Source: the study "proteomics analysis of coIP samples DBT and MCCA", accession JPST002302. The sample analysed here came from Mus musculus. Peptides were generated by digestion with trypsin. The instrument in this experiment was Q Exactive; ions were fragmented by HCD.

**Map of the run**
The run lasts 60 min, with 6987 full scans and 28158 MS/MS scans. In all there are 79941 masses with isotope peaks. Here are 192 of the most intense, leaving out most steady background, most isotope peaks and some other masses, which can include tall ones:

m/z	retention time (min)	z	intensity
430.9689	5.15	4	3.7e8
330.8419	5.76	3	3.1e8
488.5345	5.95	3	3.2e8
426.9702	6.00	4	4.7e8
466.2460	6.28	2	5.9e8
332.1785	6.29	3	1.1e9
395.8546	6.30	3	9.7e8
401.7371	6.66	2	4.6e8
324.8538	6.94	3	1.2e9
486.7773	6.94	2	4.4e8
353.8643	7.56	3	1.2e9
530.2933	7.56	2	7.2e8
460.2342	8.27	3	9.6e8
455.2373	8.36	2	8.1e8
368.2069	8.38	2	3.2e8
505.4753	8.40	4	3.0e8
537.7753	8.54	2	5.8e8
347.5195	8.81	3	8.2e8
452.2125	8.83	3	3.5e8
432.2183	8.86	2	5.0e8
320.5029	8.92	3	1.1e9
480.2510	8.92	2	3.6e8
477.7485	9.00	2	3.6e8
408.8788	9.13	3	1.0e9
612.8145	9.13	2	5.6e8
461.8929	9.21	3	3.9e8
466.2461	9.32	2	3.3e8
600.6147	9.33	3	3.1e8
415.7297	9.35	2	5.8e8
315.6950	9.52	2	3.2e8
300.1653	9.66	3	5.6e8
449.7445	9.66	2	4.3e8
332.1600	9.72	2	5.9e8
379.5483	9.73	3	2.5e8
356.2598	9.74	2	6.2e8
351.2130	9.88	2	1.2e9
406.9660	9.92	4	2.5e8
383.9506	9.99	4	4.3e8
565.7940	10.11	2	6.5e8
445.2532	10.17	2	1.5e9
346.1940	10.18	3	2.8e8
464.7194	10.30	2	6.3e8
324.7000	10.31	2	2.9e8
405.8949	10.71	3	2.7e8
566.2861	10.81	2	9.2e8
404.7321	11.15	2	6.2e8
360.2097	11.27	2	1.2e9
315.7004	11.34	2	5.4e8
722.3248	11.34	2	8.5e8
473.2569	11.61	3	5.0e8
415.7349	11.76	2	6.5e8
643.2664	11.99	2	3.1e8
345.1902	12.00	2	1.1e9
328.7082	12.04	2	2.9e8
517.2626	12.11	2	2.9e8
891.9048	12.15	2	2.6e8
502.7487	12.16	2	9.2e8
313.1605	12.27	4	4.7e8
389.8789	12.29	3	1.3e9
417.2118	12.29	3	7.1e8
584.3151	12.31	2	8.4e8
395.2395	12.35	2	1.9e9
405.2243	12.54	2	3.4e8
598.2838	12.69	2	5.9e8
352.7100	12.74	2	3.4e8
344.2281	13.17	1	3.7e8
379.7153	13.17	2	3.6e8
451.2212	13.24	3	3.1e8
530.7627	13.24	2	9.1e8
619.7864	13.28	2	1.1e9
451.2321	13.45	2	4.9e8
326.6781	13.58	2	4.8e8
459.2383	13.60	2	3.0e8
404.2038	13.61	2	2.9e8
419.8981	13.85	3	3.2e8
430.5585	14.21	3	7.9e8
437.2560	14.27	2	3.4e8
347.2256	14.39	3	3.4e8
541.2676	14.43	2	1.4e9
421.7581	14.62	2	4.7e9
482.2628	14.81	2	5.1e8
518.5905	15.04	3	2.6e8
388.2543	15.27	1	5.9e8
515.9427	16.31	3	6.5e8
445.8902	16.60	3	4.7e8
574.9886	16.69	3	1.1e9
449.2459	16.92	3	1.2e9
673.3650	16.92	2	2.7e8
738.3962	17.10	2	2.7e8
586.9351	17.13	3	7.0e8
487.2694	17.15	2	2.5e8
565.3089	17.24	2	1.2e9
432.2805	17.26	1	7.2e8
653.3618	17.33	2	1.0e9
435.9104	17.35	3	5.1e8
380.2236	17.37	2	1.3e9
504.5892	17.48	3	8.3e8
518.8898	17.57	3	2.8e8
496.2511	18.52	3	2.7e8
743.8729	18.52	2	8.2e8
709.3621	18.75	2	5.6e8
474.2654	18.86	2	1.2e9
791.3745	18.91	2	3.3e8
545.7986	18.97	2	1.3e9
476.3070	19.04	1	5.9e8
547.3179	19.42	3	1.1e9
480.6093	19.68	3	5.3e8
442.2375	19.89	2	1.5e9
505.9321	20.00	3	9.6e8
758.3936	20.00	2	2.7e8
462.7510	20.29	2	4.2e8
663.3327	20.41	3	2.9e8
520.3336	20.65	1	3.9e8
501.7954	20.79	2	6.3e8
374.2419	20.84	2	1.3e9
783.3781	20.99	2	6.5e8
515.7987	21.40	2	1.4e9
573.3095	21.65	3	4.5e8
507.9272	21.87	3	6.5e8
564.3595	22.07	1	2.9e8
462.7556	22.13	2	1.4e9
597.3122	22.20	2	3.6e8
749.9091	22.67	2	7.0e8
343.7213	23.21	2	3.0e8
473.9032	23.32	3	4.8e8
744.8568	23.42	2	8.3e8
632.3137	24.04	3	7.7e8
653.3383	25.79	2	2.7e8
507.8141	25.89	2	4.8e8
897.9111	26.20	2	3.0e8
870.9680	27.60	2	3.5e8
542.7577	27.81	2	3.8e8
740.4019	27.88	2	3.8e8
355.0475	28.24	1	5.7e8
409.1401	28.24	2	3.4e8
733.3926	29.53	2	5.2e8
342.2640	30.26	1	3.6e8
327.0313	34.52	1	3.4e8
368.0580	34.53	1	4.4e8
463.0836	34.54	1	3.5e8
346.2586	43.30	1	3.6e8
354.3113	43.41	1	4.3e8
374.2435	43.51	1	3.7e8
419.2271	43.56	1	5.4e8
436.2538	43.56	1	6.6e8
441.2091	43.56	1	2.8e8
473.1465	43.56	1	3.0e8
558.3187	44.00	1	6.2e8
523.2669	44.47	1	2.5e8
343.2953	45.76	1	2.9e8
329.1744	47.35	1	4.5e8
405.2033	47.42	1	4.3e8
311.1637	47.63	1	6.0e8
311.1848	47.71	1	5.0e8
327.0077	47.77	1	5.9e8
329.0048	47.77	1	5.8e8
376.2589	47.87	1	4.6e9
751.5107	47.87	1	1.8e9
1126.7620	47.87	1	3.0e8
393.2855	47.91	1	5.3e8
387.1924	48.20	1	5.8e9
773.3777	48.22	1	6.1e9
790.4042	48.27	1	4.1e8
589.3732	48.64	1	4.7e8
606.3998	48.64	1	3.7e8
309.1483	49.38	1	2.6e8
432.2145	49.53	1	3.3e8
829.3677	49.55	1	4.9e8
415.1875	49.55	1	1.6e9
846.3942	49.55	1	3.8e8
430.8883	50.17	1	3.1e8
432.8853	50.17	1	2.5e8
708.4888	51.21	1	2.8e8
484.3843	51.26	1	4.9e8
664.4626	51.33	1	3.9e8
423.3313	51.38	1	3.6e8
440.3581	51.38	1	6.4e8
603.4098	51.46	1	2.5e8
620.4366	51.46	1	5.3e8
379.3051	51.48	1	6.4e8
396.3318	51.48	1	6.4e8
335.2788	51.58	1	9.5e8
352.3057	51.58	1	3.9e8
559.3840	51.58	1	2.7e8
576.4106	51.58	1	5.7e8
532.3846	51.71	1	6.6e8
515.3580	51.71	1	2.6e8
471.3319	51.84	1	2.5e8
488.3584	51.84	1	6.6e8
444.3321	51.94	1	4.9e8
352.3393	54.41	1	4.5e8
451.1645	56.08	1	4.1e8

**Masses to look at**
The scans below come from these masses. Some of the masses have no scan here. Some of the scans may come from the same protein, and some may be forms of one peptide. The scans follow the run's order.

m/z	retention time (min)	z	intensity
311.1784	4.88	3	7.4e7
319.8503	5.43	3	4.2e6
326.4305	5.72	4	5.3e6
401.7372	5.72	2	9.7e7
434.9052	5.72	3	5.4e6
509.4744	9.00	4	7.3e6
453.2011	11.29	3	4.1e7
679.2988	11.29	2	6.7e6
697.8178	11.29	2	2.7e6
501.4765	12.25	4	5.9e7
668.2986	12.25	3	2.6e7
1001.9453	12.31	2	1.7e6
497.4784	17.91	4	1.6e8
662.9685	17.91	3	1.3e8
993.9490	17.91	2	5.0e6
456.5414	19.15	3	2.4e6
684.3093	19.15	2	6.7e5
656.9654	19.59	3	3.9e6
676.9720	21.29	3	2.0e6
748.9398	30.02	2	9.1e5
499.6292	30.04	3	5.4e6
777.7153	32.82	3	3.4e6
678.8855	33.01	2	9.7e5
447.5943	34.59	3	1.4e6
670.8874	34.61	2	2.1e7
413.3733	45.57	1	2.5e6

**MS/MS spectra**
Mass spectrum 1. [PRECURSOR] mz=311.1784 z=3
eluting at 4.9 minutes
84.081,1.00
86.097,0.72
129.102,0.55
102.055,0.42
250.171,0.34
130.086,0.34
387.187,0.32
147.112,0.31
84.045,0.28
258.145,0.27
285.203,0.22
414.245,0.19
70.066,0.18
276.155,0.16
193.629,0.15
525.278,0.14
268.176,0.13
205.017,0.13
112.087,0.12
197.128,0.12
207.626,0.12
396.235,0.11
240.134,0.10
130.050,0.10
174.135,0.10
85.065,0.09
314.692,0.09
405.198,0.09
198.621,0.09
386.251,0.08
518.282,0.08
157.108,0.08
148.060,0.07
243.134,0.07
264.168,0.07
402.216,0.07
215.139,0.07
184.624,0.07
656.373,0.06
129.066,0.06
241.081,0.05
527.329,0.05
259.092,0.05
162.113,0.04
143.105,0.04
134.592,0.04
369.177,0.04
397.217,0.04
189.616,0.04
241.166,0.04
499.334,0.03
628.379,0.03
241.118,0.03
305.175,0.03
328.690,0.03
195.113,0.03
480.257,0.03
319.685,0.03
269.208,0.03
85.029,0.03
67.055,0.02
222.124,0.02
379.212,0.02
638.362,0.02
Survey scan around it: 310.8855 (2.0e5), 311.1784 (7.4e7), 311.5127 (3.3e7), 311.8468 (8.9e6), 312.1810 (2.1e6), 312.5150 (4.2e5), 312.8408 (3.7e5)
Marked peaks:
* 147.11 = y1+
* 276.16 = y2+
* 405.20 = y3+
* 518.28 = y4+
* 285.20 = b2+
* 143.11 = b2++
* 414.25 = b3+
* 207.63 = b3++
* 527.33 = b4+
* 264.17 = b4++
* 656.37 = b5+
* 328.69 = b5++
* 129.10 = y1-H2O+
* 130.09 = y1-NH3+
* 258.15 = y2-H2O+
* 387.19 = y3-H2O+
* 379.21 = y6-H2O++
* 268.18 = b2-NH3+
* 134.59 = b2-NH3++
* 396.24 = b3-H2O+
* 397.22 = b3-NH3+
* 198.62 = b3-H2O++
* 638.36 = b5-H2O+
* 319.69 = b5-H2O++
* 386.25 = a3+
* 499.33 = a4+
* 628.38 = a5+
* 305.18 = p-H2O+++
* 215.14 = internal EL-CO
* 241.08 = internal EE-H2O
* 243.13 = internal EL
* 259.09 = internal EE
* 84.05 = E-H2O immonium
* 84.08 = K-NH3 immonium
* 86.10 = L/I immonium
* 102.06 = E immonium
* 112.09 = R-NH3 immonium
Peptide: RKELEEK
Est. probability: 0.99

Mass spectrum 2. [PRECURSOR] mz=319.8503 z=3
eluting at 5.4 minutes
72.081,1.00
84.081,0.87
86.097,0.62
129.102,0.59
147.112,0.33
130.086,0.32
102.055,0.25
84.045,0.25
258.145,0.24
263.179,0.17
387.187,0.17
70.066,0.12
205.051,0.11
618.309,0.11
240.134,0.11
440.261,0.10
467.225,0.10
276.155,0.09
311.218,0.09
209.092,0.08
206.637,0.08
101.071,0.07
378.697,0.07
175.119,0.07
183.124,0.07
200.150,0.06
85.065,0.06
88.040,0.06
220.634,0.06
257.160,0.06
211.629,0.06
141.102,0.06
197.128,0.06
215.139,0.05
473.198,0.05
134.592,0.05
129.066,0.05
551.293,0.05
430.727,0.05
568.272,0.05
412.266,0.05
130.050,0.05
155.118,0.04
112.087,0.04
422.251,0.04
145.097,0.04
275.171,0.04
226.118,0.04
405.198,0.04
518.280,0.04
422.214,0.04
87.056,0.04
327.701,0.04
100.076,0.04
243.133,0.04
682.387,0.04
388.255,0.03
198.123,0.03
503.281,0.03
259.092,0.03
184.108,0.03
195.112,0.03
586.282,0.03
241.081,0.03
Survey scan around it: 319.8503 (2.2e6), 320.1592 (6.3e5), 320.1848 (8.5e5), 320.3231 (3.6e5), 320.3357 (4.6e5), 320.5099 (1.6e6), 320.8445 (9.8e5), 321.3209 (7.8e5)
Against scan 1, the neutral mass is about 26.02 Da heavier. The peaks in common include that scan's y1+, y2+, y3+ and y4+. Shifted by that mass, divided by the ion's charge: scan 1's b2+ to 311.22, b3+ to 440.26, b3++ to 220.63, b5+ to 682.39.
Marked peaks:
* 147.11 = y1+
* 276.16 = y2+
* 405.20 = y3+
* 518.28 = y4+
* 183.12 = b1+
* 311.22 = b2+
* 440.26 = b3+
* 220.63 = b3++
* 682.39 = b5+
* 129.10 = y1-H2O+
* 130.09 = y1-NH3+
* 258.15 = y2-H2O+
* 387.19 = y3-H2O+
* 422.25 = b3-H2O+
* 211.63 = b3-H2O++
* 412.27 = a3+
* 84.05 = E-H2O immonium
* 84.08 = K-NH3 immonium
* 86.10 = L/I immonium
* 102.06 = E immonium
* 112.09 = R-NH3 immonium
Peptide: [+26.0157]-RKELEEK
Est. probability: 0.85

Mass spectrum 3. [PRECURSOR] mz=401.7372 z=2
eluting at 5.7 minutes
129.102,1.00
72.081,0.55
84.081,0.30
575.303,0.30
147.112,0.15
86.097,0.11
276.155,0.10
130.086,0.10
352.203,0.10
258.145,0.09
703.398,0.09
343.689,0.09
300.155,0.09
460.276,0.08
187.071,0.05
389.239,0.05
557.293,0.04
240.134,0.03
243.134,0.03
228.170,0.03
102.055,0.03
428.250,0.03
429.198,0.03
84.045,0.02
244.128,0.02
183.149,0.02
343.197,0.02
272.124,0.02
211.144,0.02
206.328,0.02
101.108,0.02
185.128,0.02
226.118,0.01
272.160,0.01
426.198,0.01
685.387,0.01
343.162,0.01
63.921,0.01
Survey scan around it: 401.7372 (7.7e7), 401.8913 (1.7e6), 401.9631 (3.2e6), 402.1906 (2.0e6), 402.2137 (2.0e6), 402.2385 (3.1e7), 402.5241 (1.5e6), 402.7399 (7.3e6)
Marked peaks:
* 147.11 = y1+
* 276.16 = y2+
* 389.24 = y3+
* 460.28 = y4+
* 575.30 = y5+
* 703.40 = y6+
* 352.20 = y6++
* 228.17 = b2+
* 343.20 = b3+
* 129.10 = y1-H2O+
* 130.09 = y1-NH3+
* 258.15 = y2-H2O+
* 557.29 = y5-H2O+
* 685.39 = y6-H2O+
* 343.69 = y6-NH3++
* 211.14 = b2-NH3+
* 185.13 = internal AL
* 187.07 = internal DA
* 243.13 = internal LE
* 244.13 = internal KD
* 300.16 = internal DAL
* 428.25 = internal KDAL
* 429.20 = internal DALE
* 72.08 = V immonium
* 84.05 = E-H2O immonium
* 84.08 = K-NH3 immonium
* 86.10 = L/I immonium
* 101.11 = K immonium
* 102.06 = E immonium
Peptide: VKDALEK
Est. probability: 0.99

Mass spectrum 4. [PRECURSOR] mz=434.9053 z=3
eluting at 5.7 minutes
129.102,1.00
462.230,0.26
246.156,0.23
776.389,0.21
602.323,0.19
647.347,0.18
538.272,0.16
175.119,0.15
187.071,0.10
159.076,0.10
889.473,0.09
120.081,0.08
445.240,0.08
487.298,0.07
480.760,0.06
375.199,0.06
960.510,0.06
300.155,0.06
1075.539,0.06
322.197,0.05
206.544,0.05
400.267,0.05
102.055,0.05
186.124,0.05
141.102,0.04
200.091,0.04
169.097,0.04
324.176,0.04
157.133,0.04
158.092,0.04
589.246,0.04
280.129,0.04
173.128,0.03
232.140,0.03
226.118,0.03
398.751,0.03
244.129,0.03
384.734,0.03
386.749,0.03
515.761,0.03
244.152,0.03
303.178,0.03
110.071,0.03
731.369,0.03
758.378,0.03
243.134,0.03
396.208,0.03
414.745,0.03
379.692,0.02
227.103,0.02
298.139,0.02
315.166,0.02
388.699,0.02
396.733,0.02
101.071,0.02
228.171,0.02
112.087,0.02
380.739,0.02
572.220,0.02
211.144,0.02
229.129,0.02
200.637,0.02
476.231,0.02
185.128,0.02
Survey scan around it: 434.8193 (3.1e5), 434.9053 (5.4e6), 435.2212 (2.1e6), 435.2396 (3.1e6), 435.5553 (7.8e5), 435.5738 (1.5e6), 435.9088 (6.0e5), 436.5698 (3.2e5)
Against scan 3, the neutral mass is about 500.23 Da heavier. Recurring here: scan 3's b2+. Moved by the same mass: scan 3's y1+ to 647.35 (y5+ here), y2+ to 776.39 (y6+ here), y3+ to 889.47 (y7+ here), y4+ to 960.51 (y8+ here), y5+ to 1075.54 (y9+ here).
Marked peaks:
* 175.12 = y1+
* 246.16 = y2+
* 375.20 = y3+
* 462.23 = y4+
* 647.35 = y5+
* 324.18 = y5++
* 776.39 = y6+
* 388.70 = y6++
* 889.47 = y7+
* 445.24 = y7++
* 960.51 = y8+
* 480.76 = y8++
* 1075.54 = y9+
* 538.27 = y9++
* 602.32 = y10++
* 228.17 = b2+
* 158.09 = y1-NH3+
* 229.13 = y2-NH3+
* 758.38 = y6-H2O+
* 379.69 = y6-H2O++
* 211.14 = b2-NH3+
* 157.13 = internal AL-CO
* 159.08 = internal DA-CO
* 185.13 = internal AL
* 187.07 = internal DA
* 243.13 = internal LE
* 244.13 = internal KD
* 300.16 = internal DAL
* 315.17 = internal EK[+57.0215]
* 102.06 = E immonium
* 112.09 = R-NH3 immonium
Peptide: VKDALEK[+57.0215]SEAR
Est. probability: 0.90

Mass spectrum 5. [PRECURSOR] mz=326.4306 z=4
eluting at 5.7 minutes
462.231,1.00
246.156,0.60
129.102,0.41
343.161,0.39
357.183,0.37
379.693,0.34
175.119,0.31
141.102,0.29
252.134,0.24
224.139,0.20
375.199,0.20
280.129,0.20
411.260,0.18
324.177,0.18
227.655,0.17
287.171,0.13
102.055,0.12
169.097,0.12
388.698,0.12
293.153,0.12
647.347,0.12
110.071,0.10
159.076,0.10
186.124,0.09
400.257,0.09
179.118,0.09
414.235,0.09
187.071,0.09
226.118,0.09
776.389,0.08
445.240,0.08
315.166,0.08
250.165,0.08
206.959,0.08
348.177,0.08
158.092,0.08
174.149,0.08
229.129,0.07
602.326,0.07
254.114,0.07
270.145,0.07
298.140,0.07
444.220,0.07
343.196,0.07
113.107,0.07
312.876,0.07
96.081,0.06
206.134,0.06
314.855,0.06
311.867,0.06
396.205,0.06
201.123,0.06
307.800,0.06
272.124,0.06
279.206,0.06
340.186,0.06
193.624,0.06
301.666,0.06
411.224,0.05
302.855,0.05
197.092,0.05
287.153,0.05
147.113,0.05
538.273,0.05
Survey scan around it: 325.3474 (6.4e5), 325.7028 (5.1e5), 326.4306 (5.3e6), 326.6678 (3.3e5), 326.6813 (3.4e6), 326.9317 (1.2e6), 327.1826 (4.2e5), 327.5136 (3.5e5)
The same neutral mass as scan 4, at another charge and at about the same time. Recurring here: that scan's y4+, y5+, y5++, y6+, y6++, y7++, y9++ and y10++.
Marked peaks:
* 175.12 = y1+
* 246.16 = y2+
* 375.20 = y3+
* 462.23 = y4+
* 647.35 = y5+
* 324.18 = y5++
* 776.39 = y6+
* 388.70 = y6++
* 445.24 = y7++
* 538.27 = y9++
* 602.33 = y10++
* 301.67 = y10++++
* 343.20 = b3+
* 414.24 = b4+
* 158.09 = y1-NH3+
* 229.13 = y2-NH3+
* 444.22 = y4-H2O+
* 379.69 = y6-H2O++
* 159.08 = internal DA-CO
* 187.07 = internal DA
* 287.17 = internal EK[+57.0215]-CO
* 315.17 = internal EK[+57.0215]
* 102.06 = E immonium
Peptide: VKDALEK[+57.0215]SEAR
Est. probability: 0.90

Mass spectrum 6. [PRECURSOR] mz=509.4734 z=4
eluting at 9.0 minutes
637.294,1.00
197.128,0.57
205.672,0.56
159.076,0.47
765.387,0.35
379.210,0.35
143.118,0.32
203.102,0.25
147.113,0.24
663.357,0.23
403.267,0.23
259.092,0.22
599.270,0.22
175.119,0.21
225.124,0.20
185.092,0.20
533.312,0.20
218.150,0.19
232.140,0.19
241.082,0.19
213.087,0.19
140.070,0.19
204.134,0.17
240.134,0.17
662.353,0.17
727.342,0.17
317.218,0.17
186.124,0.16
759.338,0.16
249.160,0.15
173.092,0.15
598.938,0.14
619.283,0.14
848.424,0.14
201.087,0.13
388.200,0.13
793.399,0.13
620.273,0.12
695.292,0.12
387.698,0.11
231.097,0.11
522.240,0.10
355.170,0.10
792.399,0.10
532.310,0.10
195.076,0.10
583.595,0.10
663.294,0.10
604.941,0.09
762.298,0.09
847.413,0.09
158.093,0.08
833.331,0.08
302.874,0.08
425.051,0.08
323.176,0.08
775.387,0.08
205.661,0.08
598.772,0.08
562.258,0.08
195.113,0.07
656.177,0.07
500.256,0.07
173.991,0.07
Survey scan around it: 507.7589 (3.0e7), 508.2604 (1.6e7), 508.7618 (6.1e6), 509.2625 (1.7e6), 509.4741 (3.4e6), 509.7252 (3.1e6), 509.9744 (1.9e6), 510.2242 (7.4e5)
Marked peaks:
* 175.12 = y1+
* 232.14 = y2+
* 379.21 = y3+
* 637.29 = y5+
* 765.39 = y6+
* 695.29 = y11++
* 759.34 = y12++
* 159.08 = b2+
* 158.09 = y1-NH3+
* 619.28 = y5-H2O+
* 620.27 = y5-NH3+
* 663.29 = y11-CH4SO++
* 727.34 = y12-CH4SO++
Peptide: SAETEKEM[+15.9949]ANM[+31.9898]KEEFGR
Est. probability: 0.80

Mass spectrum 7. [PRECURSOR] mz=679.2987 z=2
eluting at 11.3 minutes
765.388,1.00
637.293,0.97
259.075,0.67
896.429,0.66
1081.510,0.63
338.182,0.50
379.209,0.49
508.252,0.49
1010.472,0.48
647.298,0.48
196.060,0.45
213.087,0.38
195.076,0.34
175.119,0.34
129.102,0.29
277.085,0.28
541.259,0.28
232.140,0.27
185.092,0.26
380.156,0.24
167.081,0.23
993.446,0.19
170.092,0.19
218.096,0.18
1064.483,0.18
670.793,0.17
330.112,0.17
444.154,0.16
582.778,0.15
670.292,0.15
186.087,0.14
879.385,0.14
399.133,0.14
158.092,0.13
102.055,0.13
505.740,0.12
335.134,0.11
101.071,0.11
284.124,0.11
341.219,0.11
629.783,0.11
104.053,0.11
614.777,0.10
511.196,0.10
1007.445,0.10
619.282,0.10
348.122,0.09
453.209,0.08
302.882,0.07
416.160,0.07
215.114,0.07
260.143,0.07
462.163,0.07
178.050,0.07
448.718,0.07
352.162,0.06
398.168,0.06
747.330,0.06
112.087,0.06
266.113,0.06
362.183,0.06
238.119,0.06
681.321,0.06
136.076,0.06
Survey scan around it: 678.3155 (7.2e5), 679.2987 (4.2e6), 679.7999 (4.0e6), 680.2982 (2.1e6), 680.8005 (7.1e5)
Marked peaks:
* 175.12 = y1+
* 232.14 = y2+
* 379.21 = y3+
* 508.25 = y4+
* 637.29 = y5+
* 765.39 = y6+
* 896.43 = y7+
* 448.72 = y7++
* 1010.47 = y8+
* 505.74 = y8++
* 1081.51 = y9+
* 541.26 = y9++
* 614.78 = y10++
* 277.09 = b2+
* 348.12 = b3+
* 462.16 = b4+
* 158.09 = y1-NH3+
* 215.11 = y2-NH3+
* 362.18 = y3-NH3+
* 619.28 = y5-H2O+
* 993.45 = y8-NH3+
* 1064.48 = y9-NH3+
* 582.78 = y10-CH4SO++
* 213.09 = b2-CH4SO+
* 259.08 = b2-H2O+
* 284.12 = b3-CH4SO+
* 330.11 = b3-H2O+
* 398.17 = b4-CH4SO+
* 444.15 = b4-H2O+
* 102.06 = a1+
* 647.30 = p-CH4SO++
* 670.29 = p-H2O++
* 186.09 = internal AN
* 260.14 = internal MK
* 104.05 = M immonium
* 112.09 = R-NH3 immonium
* 670.79 = p-H2O++ 13C
Peptide: EM[+15.9949]ANMKEEFGR
Est. probability: 0.99

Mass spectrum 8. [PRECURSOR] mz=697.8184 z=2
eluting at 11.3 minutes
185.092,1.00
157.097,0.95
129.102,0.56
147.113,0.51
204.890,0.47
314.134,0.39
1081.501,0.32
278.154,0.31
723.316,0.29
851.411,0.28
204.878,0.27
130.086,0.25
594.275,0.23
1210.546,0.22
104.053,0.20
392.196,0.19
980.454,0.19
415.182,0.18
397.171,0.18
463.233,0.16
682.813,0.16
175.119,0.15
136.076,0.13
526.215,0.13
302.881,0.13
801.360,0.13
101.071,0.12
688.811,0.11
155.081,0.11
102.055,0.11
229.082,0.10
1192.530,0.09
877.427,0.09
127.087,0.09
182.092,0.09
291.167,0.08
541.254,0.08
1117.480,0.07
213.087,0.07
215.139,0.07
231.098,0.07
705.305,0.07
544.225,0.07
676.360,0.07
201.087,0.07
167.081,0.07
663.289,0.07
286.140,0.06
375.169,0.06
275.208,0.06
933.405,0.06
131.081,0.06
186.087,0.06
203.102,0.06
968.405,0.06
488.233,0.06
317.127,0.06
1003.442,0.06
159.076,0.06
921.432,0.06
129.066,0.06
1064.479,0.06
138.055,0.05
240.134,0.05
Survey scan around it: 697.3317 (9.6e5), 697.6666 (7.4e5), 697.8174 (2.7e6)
Marked peaks:
* 147.11 = y1+
* 278.15 = y2+
* 392.20 = y3+
* 463.23 = y4+
* 594.28 = y5+
* 723.32 = y6+
* 851.41 = y7+
* 980.45 = y8+
* 1081.50 = y9+
* 541.25 = y9++
* 1210.55 = y10+
* 185.09 = b2+
* 314.13 = b3+
* 415.18 = b4+
* 544.23 = b5+
* 801.36 = b7+
* 1003.44 = b9+
* 1117.48 = b10+
* 129.10 = y1-H2O+
* 130.09 = y1-NH3+
* 375.17 = y3-NH3+
* 705.31 = y6-H2O+
* 1064.48 = y9-NH3+
* 1192.53 = y10-H2O+
* 167.08 = b2-H2O+
* 397.17 = b4-H2O+
* 526.22 = b5-H2O+
* 157.10 = a2+
* 286.14 = a3+
* 688.81 = p-H2O++
* 186.09 = internal AN
* 201.09 = internal AE
* 203.10 = internal ET-CO
* 213.09 = internal ET-H2O
* 231.10 = internal ET
* 317.13 = internal MAN
* 488.23 = internal ETEK
* 102.06 = E immonium
* 104.05 = M immonium
Peptide: [+26.0157]-SAETEKEMANMK
Est. probability: 0.90

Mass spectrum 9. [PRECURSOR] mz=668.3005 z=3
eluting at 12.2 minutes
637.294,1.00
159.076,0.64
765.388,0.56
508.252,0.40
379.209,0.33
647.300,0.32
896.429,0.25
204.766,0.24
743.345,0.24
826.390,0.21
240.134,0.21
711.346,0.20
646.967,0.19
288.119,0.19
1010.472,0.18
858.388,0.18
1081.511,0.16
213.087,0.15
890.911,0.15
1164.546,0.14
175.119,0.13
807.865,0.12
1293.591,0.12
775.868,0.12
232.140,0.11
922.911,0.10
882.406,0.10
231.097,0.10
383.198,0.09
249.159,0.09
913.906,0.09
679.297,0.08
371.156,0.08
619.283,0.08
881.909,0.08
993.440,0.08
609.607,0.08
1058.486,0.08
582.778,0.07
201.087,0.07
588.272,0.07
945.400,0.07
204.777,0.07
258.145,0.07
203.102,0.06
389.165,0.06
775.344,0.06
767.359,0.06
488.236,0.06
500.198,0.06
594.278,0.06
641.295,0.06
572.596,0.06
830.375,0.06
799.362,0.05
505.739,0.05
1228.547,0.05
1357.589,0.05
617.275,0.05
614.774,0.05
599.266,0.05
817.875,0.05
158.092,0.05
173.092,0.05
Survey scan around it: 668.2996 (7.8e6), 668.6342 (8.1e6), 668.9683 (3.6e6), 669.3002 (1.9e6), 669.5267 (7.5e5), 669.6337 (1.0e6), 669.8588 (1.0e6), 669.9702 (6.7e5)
Relative to scan 7, this peptide measures about 645.30 Da heavier. Recurring here: that scan's y4+, y5+, y6+, y7+, y8+, y8++, y9+ and y10++.
Marked peaks:
* 175.12 = y1+
* 232.14 = y2+
* 379.21 = y3+
* 508.25 = y4+
* 637.29 = y5+
* 765.39 = y6+
* 383.20 = y6++
* 896.43 = y7+
* 1010.47 = y8+
* 505.74 = y8++
* 1081.51 = y9+
* 1228.55 = y10+
* 614.77 = y10++
* 1357.59 = y11+
* 679.30 = y11++
* 743.35 = y12++
* 807.87 = y13++
* 858.39 = y14++
* 572.60 = y14+++
* 922.91 = y15++
* 159.08 = b2+
* 288.12 = b3+
* 389.17 = b4+
* 775.34 = b7+
* 158.09 = y1-NH3+
* 619.28 = y5-H2O+
* 993.44 = y8-NH3+
* 1164.55 = y10-CH4SO+
* 582.78 = y10-CH4SO++
* 1293.59 = y11-CH4SO+
* 647.30 = y11-CH4SO++
* 711.35 = y12-CH4SO++
* 775.87 = y13-CH4SO++
* 826.39 = y14-CH4SO++
* 890.91 = y15-CH4SO++
* 913.91 = y15-H2O++
* 371.16 = b4-H2O+
* 500.20 = b5-H2O+
* 646.97 = p-CH4SO+++
* 173.09 = internal AE-CO
* 201.09 = internal AE
* 203.10 = internal ET-CO
* 213.09 = internal ET-H2O
* 231.10 = internal ET
* 240.13 = internal EK-H2O
* 258.15 = internal EK
* 488.24 = internal ETEK
Peptide: SAETEKEM[+15.9949]ANMKEEFGR
Est. probability: 0.99

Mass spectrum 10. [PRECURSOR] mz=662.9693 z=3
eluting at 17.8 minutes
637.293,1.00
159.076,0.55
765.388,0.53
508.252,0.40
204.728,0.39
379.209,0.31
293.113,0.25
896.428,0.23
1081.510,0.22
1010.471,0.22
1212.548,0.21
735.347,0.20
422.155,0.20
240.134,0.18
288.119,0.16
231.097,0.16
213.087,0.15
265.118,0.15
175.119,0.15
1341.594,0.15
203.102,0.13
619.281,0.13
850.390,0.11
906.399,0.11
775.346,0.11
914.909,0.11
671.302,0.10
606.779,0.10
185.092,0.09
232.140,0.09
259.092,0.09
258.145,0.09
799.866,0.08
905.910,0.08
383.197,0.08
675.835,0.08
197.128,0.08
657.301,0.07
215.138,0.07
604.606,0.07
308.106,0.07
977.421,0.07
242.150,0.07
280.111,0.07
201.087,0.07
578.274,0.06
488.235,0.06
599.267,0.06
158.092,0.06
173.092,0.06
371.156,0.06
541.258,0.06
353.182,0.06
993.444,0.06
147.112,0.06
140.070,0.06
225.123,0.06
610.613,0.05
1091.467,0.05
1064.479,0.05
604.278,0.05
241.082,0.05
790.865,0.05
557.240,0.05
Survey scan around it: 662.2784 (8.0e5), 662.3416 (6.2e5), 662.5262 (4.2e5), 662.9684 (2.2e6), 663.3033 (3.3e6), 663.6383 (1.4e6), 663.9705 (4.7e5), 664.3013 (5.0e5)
Relative to scan 9, the neutral mass is about 15.99 Da lighter. Shared peaks include that scan's y3+, y4+, y5+, y6+, y6++, y7+, y8+ and y9+. Moved by the same mass, divided by the ion's charge: that scan's y10+ to 1212.55, y10++ to 606.78, y11+ to 1341.59, y11++ to 671.30, y12++ to 735.35.
Marked peaks:
* 175.12 = y1+
* 232.14 = y2+
* 379.21 = y3+
* 508.25 = y4+
* 637.29 = y5+
* 765.39 = y6+
* 383.20 = y6++
* 896.43 = y7+
* 1010.47 = y8+
* 1081.51 = y9+
* 541.26 = y9++
* 1212.55 = y10+
* 606.78 = y10++
* 1341.59 = y11+
* 671.30 = y11++
* 735.35 = y12++
* 799.87 = y13++
* 850.39 = y14++
* 914.91 = y15++
* 159.08 = b2+
* 288.12 = b3+
* 775.35 = b7+
* 977.42 = b9+
* 1091.47 = b10+
* 158.09 = y1-NH3+
* 619.28 = y5-H2O+
* 993.44 = y8-NH3+
* 1064.48 = y9-NH3+
* 790.87 = y13-H2O++
* 905.91 = y15-H2O++
* 371.16 = b4-H2O+
* 173.09 = internal AE-CO
* 201.09 = internal AE
* 203.10 = internal ET-CO
* 213.09 = internal ET-H2O
* 231.10 = internal ET
* 240.13 = internal EK-H2O
* 241.08 = internal EE-H2O
* 258.15 = internal EK
* 259.09 = internal EE
* 488.24 = internal ETEK
Peptide: SAETEKEMANMKEEFGR
Est. probability: 0.99

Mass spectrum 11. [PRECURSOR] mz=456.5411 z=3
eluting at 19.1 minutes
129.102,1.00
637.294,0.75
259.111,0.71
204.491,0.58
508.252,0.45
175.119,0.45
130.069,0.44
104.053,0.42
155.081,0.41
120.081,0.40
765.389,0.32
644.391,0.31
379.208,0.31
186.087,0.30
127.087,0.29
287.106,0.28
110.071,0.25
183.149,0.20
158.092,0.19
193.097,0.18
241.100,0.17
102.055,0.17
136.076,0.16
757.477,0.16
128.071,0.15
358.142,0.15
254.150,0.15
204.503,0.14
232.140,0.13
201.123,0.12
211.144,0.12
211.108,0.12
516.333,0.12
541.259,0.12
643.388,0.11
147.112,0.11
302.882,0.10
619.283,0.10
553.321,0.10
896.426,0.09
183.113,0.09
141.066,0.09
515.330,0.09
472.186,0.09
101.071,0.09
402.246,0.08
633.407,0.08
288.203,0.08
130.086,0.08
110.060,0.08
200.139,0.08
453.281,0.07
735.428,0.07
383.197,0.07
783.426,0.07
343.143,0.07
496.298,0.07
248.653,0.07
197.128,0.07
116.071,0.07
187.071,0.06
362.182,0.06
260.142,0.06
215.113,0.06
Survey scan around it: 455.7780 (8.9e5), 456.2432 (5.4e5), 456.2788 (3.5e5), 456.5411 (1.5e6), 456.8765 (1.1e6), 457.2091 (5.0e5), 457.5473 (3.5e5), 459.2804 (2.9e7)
Compared with scan 7, the neutral mass is about 10.02 Da heavier. Recurring here: that scan's y1+, y2+, y3+, y4+, y5+, y6+, y7+ and y9++. Moved by the same mass: scan 7's b2+ to 287.11, b3+ to 358.14, b4+ to 472.19.
Marked peaks:
* 175.12 = y1+
* 232.14 = y2+
* 379.21 = y3+
* 508.25 = y4+
* 637.29 = y5+
* 765.39 = y6+
* 383.20 = y6++
* 896.43 = y7+
* 541.26 = y9++
* 287.11 = b2+
* 358.14 = b3+
* 472.19 = b4+
* 158.09 = y1-NH3+
* 215.11 = y2-NH3+
* 362.18 = y3-NH3+
* 619.28 = y5-H2O+
* 128.07 = a1+
* 259.11 = a2+
* 186.09 = internal AN
* 260.14 = internal MK
* 102.06 = E immonium
* 104.05 = M immonium
* 120.08 = F immonium
Peptide: [+26.0157]-EMANMKEEFGR
Est. probability: 0.90

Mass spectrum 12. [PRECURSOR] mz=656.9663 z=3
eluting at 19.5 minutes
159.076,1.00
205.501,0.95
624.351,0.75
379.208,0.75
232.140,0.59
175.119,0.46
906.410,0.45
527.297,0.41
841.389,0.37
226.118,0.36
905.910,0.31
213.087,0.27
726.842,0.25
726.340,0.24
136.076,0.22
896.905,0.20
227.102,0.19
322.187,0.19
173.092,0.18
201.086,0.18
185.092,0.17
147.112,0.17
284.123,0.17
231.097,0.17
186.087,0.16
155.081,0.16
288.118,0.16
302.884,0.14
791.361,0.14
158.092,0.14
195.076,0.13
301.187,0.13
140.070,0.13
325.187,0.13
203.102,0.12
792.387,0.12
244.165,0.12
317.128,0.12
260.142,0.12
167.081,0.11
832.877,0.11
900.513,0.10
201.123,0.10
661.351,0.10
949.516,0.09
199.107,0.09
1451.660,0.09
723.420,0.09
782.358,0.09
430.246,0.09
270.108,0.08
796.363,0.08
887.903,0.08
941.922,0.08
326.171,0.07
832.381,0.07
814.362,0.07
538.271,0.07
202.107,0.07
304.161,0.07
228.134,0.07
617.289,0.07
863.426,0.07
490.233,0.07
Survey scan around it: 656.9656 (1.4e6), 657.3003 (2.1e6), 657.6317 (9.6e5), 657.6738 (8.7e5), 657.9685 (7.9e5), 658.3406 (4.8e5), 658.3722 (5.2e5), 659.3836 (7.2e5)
Marked peaks:
* 175.12 = y1+
* 232.14 = y2+
* 379.21 = y3+
* 726.34 = y12++
* 841.39 = y14++
* 905.91 = y15++
* 159.08 = b2+
* 288.12 = b3+
* 158.09 = y1-NH3+
* 832.38 = y14-H2O++
* 832.88 = y14-NH3++
* 896.91 = y15-H2O++
* 270.11 = b3-H2O+
* 317.13 = internal MAN
* 726.84 = y12++ 13C
* 906.41 = y15++ 13C
Peptide: SAETEKEMANMKEE[-18.0106]FGR
Est. probability: 0.25
Other contenders: SAETEKE[-18.0106]MANMKEEFGR 0.05; SAETEKEMANMKE[-18.0106]EFGR 0.05
The site of the modification is ambiguous.

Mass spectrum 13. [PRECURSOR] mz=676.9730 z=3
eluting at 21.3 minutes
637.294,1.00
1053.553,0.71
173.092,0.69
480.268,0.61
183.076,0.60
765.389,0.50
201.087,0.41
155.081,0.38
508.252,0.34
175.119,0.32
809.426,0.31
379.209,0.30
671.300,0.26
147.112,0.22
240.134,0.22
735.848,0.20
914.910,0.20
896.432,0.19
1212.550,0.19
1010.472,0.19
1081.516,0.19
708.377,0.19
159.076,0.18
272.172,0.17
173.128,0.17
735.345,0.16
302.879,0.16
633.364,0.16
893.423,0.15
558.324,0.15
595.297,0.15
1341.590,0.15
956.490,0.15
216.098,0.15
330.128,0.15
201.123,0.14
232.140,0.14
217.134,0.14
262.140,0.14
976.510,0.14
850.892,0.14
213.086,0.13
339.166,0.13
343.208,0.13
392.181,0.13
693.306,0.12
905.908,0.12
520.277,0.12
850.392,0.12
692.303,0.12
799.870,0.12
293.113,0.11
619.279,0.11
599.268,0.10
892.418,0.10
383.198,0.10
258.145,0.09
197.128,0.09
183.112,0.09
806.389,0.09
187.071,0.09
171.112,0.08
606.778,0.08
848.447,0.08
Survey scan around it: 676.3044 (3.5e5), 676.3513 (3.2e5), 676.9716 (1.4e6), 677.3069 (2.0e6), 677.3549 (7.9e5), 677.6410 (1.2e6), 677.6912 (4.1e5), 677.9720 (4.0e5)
Against scan 10, the neutral mass is about 42.01 Da heavier. The peaks in common include scan 10's y10+, y10++, y11+, y11++, y12++, y13++, y14++ and y15++. Moved by the same mass: scan 10's b2+ to 201.09, b3+ to 330.13.
Marked peaks:
* 175.12 = y1+
* 232.14 = y2+
* 379.21 = y3+
* 508.25 = y4+
* 637.29 = y5+
* 765.39 = y6+
* 383.20 = y6++
* 896.43 = y7+
* 1010.47 = y8+
* 1081.52 = y9+
* 1212.55 = y10+
* 606.78 = y10++
* 1341.59 = y11+
* 671.30 = y11++
* 735.35 = y12++
* 799.87 = y13++
* 850.39 = y14++
* 914.91 = y15++
* 201.09 = b2+
* 330.13 = b3+
* 619.28 = y5-H2O+
* 905.91 = y15-H2O++
* 183.08 = b2-H2O+
* 173.09 = a2+
* 240.13 = internal EK-H2O
* 258.15 = internal EK
* 735.85 = y12++ 13C
* 850.89 = y14++ 13C
Peptide: [+42.0106]-SAETEKEMANMKEEFGR
Est. probability: 0.90

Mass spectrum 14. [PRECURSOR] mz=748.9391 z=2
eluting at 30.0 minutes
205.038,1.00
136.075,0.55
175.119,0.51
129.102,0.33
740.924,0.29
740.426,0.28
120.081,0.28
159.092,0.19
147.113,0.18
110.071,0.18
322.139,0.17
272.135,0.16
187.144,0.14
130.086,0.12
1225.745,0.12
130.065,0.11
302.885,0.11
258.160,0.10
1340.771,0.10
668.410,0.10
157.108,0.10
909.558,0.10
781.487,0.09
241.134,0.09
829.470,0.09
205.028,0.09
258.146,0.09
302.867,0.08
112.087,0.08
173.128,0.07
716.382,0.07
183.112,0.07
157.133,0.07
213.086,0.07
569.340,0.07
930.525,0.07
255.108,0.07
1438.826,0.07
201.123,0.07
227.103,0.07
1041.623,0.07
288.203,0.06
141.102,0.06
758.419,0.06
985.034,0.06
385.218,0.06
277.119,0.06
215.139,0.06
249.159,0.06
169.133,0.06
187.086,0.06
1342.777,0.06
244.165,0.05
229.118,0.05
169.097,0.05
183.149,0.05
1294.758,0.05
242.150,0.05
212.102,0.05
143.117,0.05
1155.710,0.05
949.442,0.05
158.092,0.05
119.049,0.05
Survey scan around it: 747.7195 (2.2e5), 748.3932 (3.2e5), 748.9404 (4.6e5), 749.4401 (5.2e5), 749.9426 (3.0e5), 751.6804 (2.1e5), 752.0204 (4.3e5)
Marked peaks:
* 175.12 = y1+
* 288.20 = y2+
* 716.38 = y5+
* 829.47 = y6+
* 1041.62 = y8+
* 1225.75 = y10+
* 1340.77 = y11+
* 272.14 = b2+
* 569.34 = b5+
* 668.41 = b6+
* 781.49 = b7+
* 909.56 = b8+
* 157.11 = y1-H2O+
* 158.09 = y1-NH3+
* 385.22 = y3-NH3+
* 255.11 = b2-NH3+
* 740.43 = p-NH3++
* 112.09 = R-NH3 immonium
* 159.09 = W immonium
* 740.92 = p-NH3++ 13C
Peptide: RDALLVIQWNIR
Est. probability: 0.99

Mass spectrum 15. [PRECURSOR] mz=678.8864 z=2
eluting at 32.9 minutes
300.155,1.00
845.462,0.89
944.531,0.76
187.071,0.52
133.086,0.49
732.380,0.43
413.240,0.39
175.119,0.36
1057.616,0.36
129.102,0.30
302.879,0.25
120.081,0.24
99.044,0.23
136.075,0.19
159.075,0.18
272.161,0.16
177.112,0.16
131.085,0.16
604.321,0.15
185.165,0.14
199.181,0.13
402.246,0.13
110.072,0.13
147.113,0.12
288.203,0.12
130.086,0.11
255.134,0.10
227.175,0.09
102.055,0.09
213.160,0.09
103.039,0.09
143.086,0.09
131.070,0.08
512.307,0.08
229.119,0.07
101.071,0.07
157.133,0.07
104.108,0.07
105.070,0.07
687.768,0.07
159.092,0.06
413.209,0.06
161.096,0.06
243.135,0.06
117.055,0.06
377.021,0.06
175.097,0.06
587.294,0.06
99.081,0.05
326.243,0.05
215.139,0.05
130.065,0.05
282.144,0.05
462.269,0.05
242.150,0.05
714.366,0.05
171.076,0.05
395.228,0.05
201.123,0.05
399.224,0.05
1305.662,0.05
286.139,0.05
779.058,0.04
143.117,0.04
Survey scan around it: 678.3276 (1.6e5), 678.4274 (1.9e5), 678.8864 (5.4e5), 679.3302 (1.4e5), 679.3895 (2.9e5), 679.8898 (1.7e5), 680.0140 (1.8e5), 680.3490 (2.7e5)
Marked peaks:
* 175.12 = y1+
* 288.20 = y2+
* 402.25 = y3+
* 604.32 = y4+
* 732.38 = y5+
* 845.46 = y6+
* 944.53 = y7+
* 1057.62 = y8+
* 187.07 = b2+
* 300.16 = b3+
* 413.24 = b4+
* 512.31 = b5+
* 587.29 = y4-NH3+
* 282.14 = b3-H2O+
* 395.23 = b4-H2O+
* 159.08 = a2+
* 272.16 = a3+
* 185.17 = internal LV-CO
* 199.18 = internal LL-CO
* 213.16 = internal LV
* 227.18 = internal LL
* 242.15 = internal IQ
* 326.24 = internal LLV
* 101.07 = Q immonium
* 159.09 = W immonium
Peptide: DALLVIQW[+15.9949]NIR
Est. probability: 0.90

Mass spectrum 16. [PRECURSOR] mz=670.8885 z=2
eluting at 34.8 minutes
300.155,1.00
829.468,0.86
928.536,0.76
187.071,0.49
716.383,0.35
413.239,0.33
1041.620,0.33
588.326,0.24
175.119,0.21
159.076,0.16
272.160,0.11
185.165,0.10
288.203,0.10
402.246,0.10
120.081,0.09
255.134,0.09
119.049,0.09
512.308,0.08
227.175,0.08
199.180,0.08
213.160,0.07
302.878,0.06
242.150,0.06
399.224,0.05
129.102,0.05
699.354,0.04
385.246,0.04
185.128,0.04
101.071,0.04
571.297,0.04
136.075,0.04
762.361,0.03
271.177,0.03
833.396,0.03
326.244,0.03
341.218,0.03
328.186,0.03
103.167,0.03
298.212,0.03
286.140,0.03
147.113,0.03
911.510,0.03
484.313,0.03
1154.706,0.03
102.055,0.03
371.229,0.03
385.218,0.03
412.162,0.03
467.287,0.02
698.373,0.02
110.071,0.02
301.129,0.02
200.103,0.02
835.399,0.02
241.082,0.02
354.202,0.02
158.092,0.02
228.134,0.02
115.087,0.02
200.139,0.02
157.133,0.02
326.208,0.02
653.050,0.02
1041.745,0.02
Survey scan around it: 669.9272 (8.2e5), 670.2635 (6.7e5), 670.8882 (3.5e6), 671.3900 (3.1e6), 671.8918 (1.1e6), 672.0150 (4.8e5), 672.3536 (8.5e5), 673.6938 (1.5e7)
Compared with scan 15, this peptide measures about 16.00 Da lighter. Shared peaks include scan 15's b2+, b3+, b4+, b5+, y1+, y2+ and y3+. Moved by the same mass: scan 15's y4+ to 588.33, y5+ to 716.38, y6+ to 829.47, y7+ to 928.54, y8+ to 1041.62.
Marked peaks:
* 175.12 = y1+
* 288.20 = y2+
* 402.25 = y3+
* 588.33 = y4+
* 716.38 = y5+
* 829.47 = y6+
* 928.54 = y7+
* 1041.62 = y8+
* 1154.71 = y9+
* 187.07 = b2+
* 300.16 = b3+
* 413.24 = b4+
* 512.31 = b5+
* 158.09 = y1-NH3+
* 271.18 = y2-NH3+
* 385.22 = y3-NH3+
* 571.30 = y4-NH3+
* 699.35 = y5-NH3+
* 911.51 = y7-NH3+
* 159.08 = a2+
* 272.16 = a3+
* 385.25 = a4+
* 484.31 = a5+
* 157.13 = internal AL-CO
* 185.13 = internal AL
* 185.17 = internal LV-CO
* 199.18 = internal LL-CO
* 200.14 = internal NI-CO
* 213.16 = internal LV
* 227.18 = internal LL
* 228.13 = internal NI
* 242.15 = internal IQ
* 298.21 = internal ALL
* 301.13 = internal WN
* 326.24 = internal LLV
* 341.22 = internal VIQ
* 101.07 = Q immonium
Peptide: DALLVIQWNIR
Est. probability: 0.99

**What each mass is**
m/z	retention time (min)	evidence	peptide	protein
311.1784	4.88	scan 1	RKELEEK	Myh6 (or a close relative)
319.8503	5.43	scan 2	[+26.0157]-RKELEEK	Myh6 (or a close relative)
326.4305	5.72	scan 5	VKDALEK[+57.0215]SEAR	Myh6 (or a close relative)
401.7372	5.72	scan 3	VKDALEK	Myh6 (or a close relative)
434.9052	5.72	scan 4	VKDALEK[+57.0215]SEAR	Myh6 (or a close relative)
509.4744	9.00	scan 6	SAETEKEM[+15.9949]ANM[+31.9898]KEEFGR (uncertain)	Myh6, if the peptide is right
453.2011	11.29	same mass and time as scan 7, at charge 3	EM[+15.9949]ANMKEEFGR	Myh6
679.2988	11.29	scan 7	EM[+15.9949]ANMKEEFGR	Myh6
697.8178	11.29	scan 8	[+26.0157]-SAETEKEMANMK	Myh6 (or a close relative)
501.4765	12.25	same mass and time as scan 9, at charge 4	SAETEKEM[+15.9949]ANMKEEFGR	Myh6
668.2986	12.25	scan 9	SAETEKEM[+15.9949]ANMKEEFGR	Myh6
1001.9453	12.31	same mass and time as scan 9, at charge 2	SAETEKEM[+15.9949]ANMKEEFGR	Myh6
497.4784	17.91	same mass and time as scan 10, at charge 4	SAETEKEMANMKEEFGR	Myh6
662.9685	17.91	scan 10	SAETEKEMANMKEEFGR	Myh6
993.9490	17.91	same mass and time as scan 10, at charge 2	SAETEKEMANMKEEFGR	Myh6
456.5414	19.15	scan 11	[+26.0157]-EMANMKEEFGR	Myh6
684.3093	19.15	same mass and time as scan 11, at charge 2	[+26.0157]-EMANMKEEFGR	Myh6
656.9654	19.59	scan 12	SAETEKEMANMKEE[-18.0106]FGR (only a guess)	Myh6, if the peptide is right
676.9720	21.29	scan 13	[+42.0106]-SAETEKEMANMKEEFGR	Myh6
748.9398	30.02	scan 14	RDALLVIQWNIR	Myh6
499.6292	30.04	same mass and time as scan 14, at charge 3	RDALLVIQWNIR	Myh6
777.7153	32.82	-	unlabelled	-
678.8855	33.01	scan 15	DALLVIQW[+15.9949]NIR	Myh6
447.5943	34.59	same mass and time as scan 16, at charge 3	DALLVIQWNIR	Myh6
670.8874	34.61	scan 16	DALLVIQWNIR	Myh6
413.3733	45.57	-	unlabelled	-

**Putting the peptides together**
- Scans 1, 2, 3, 4, 5, 7, 8, 9, 10, 11, 13, 14, 15 and 16: 8 peptides of Myosin-6 (Myh6, Q02566). These scans cover residues 810-821 and 844-878 of its 1938 residues. 4 of the peptides could also come from a close relative. Scans 6 and 12 may belong here too.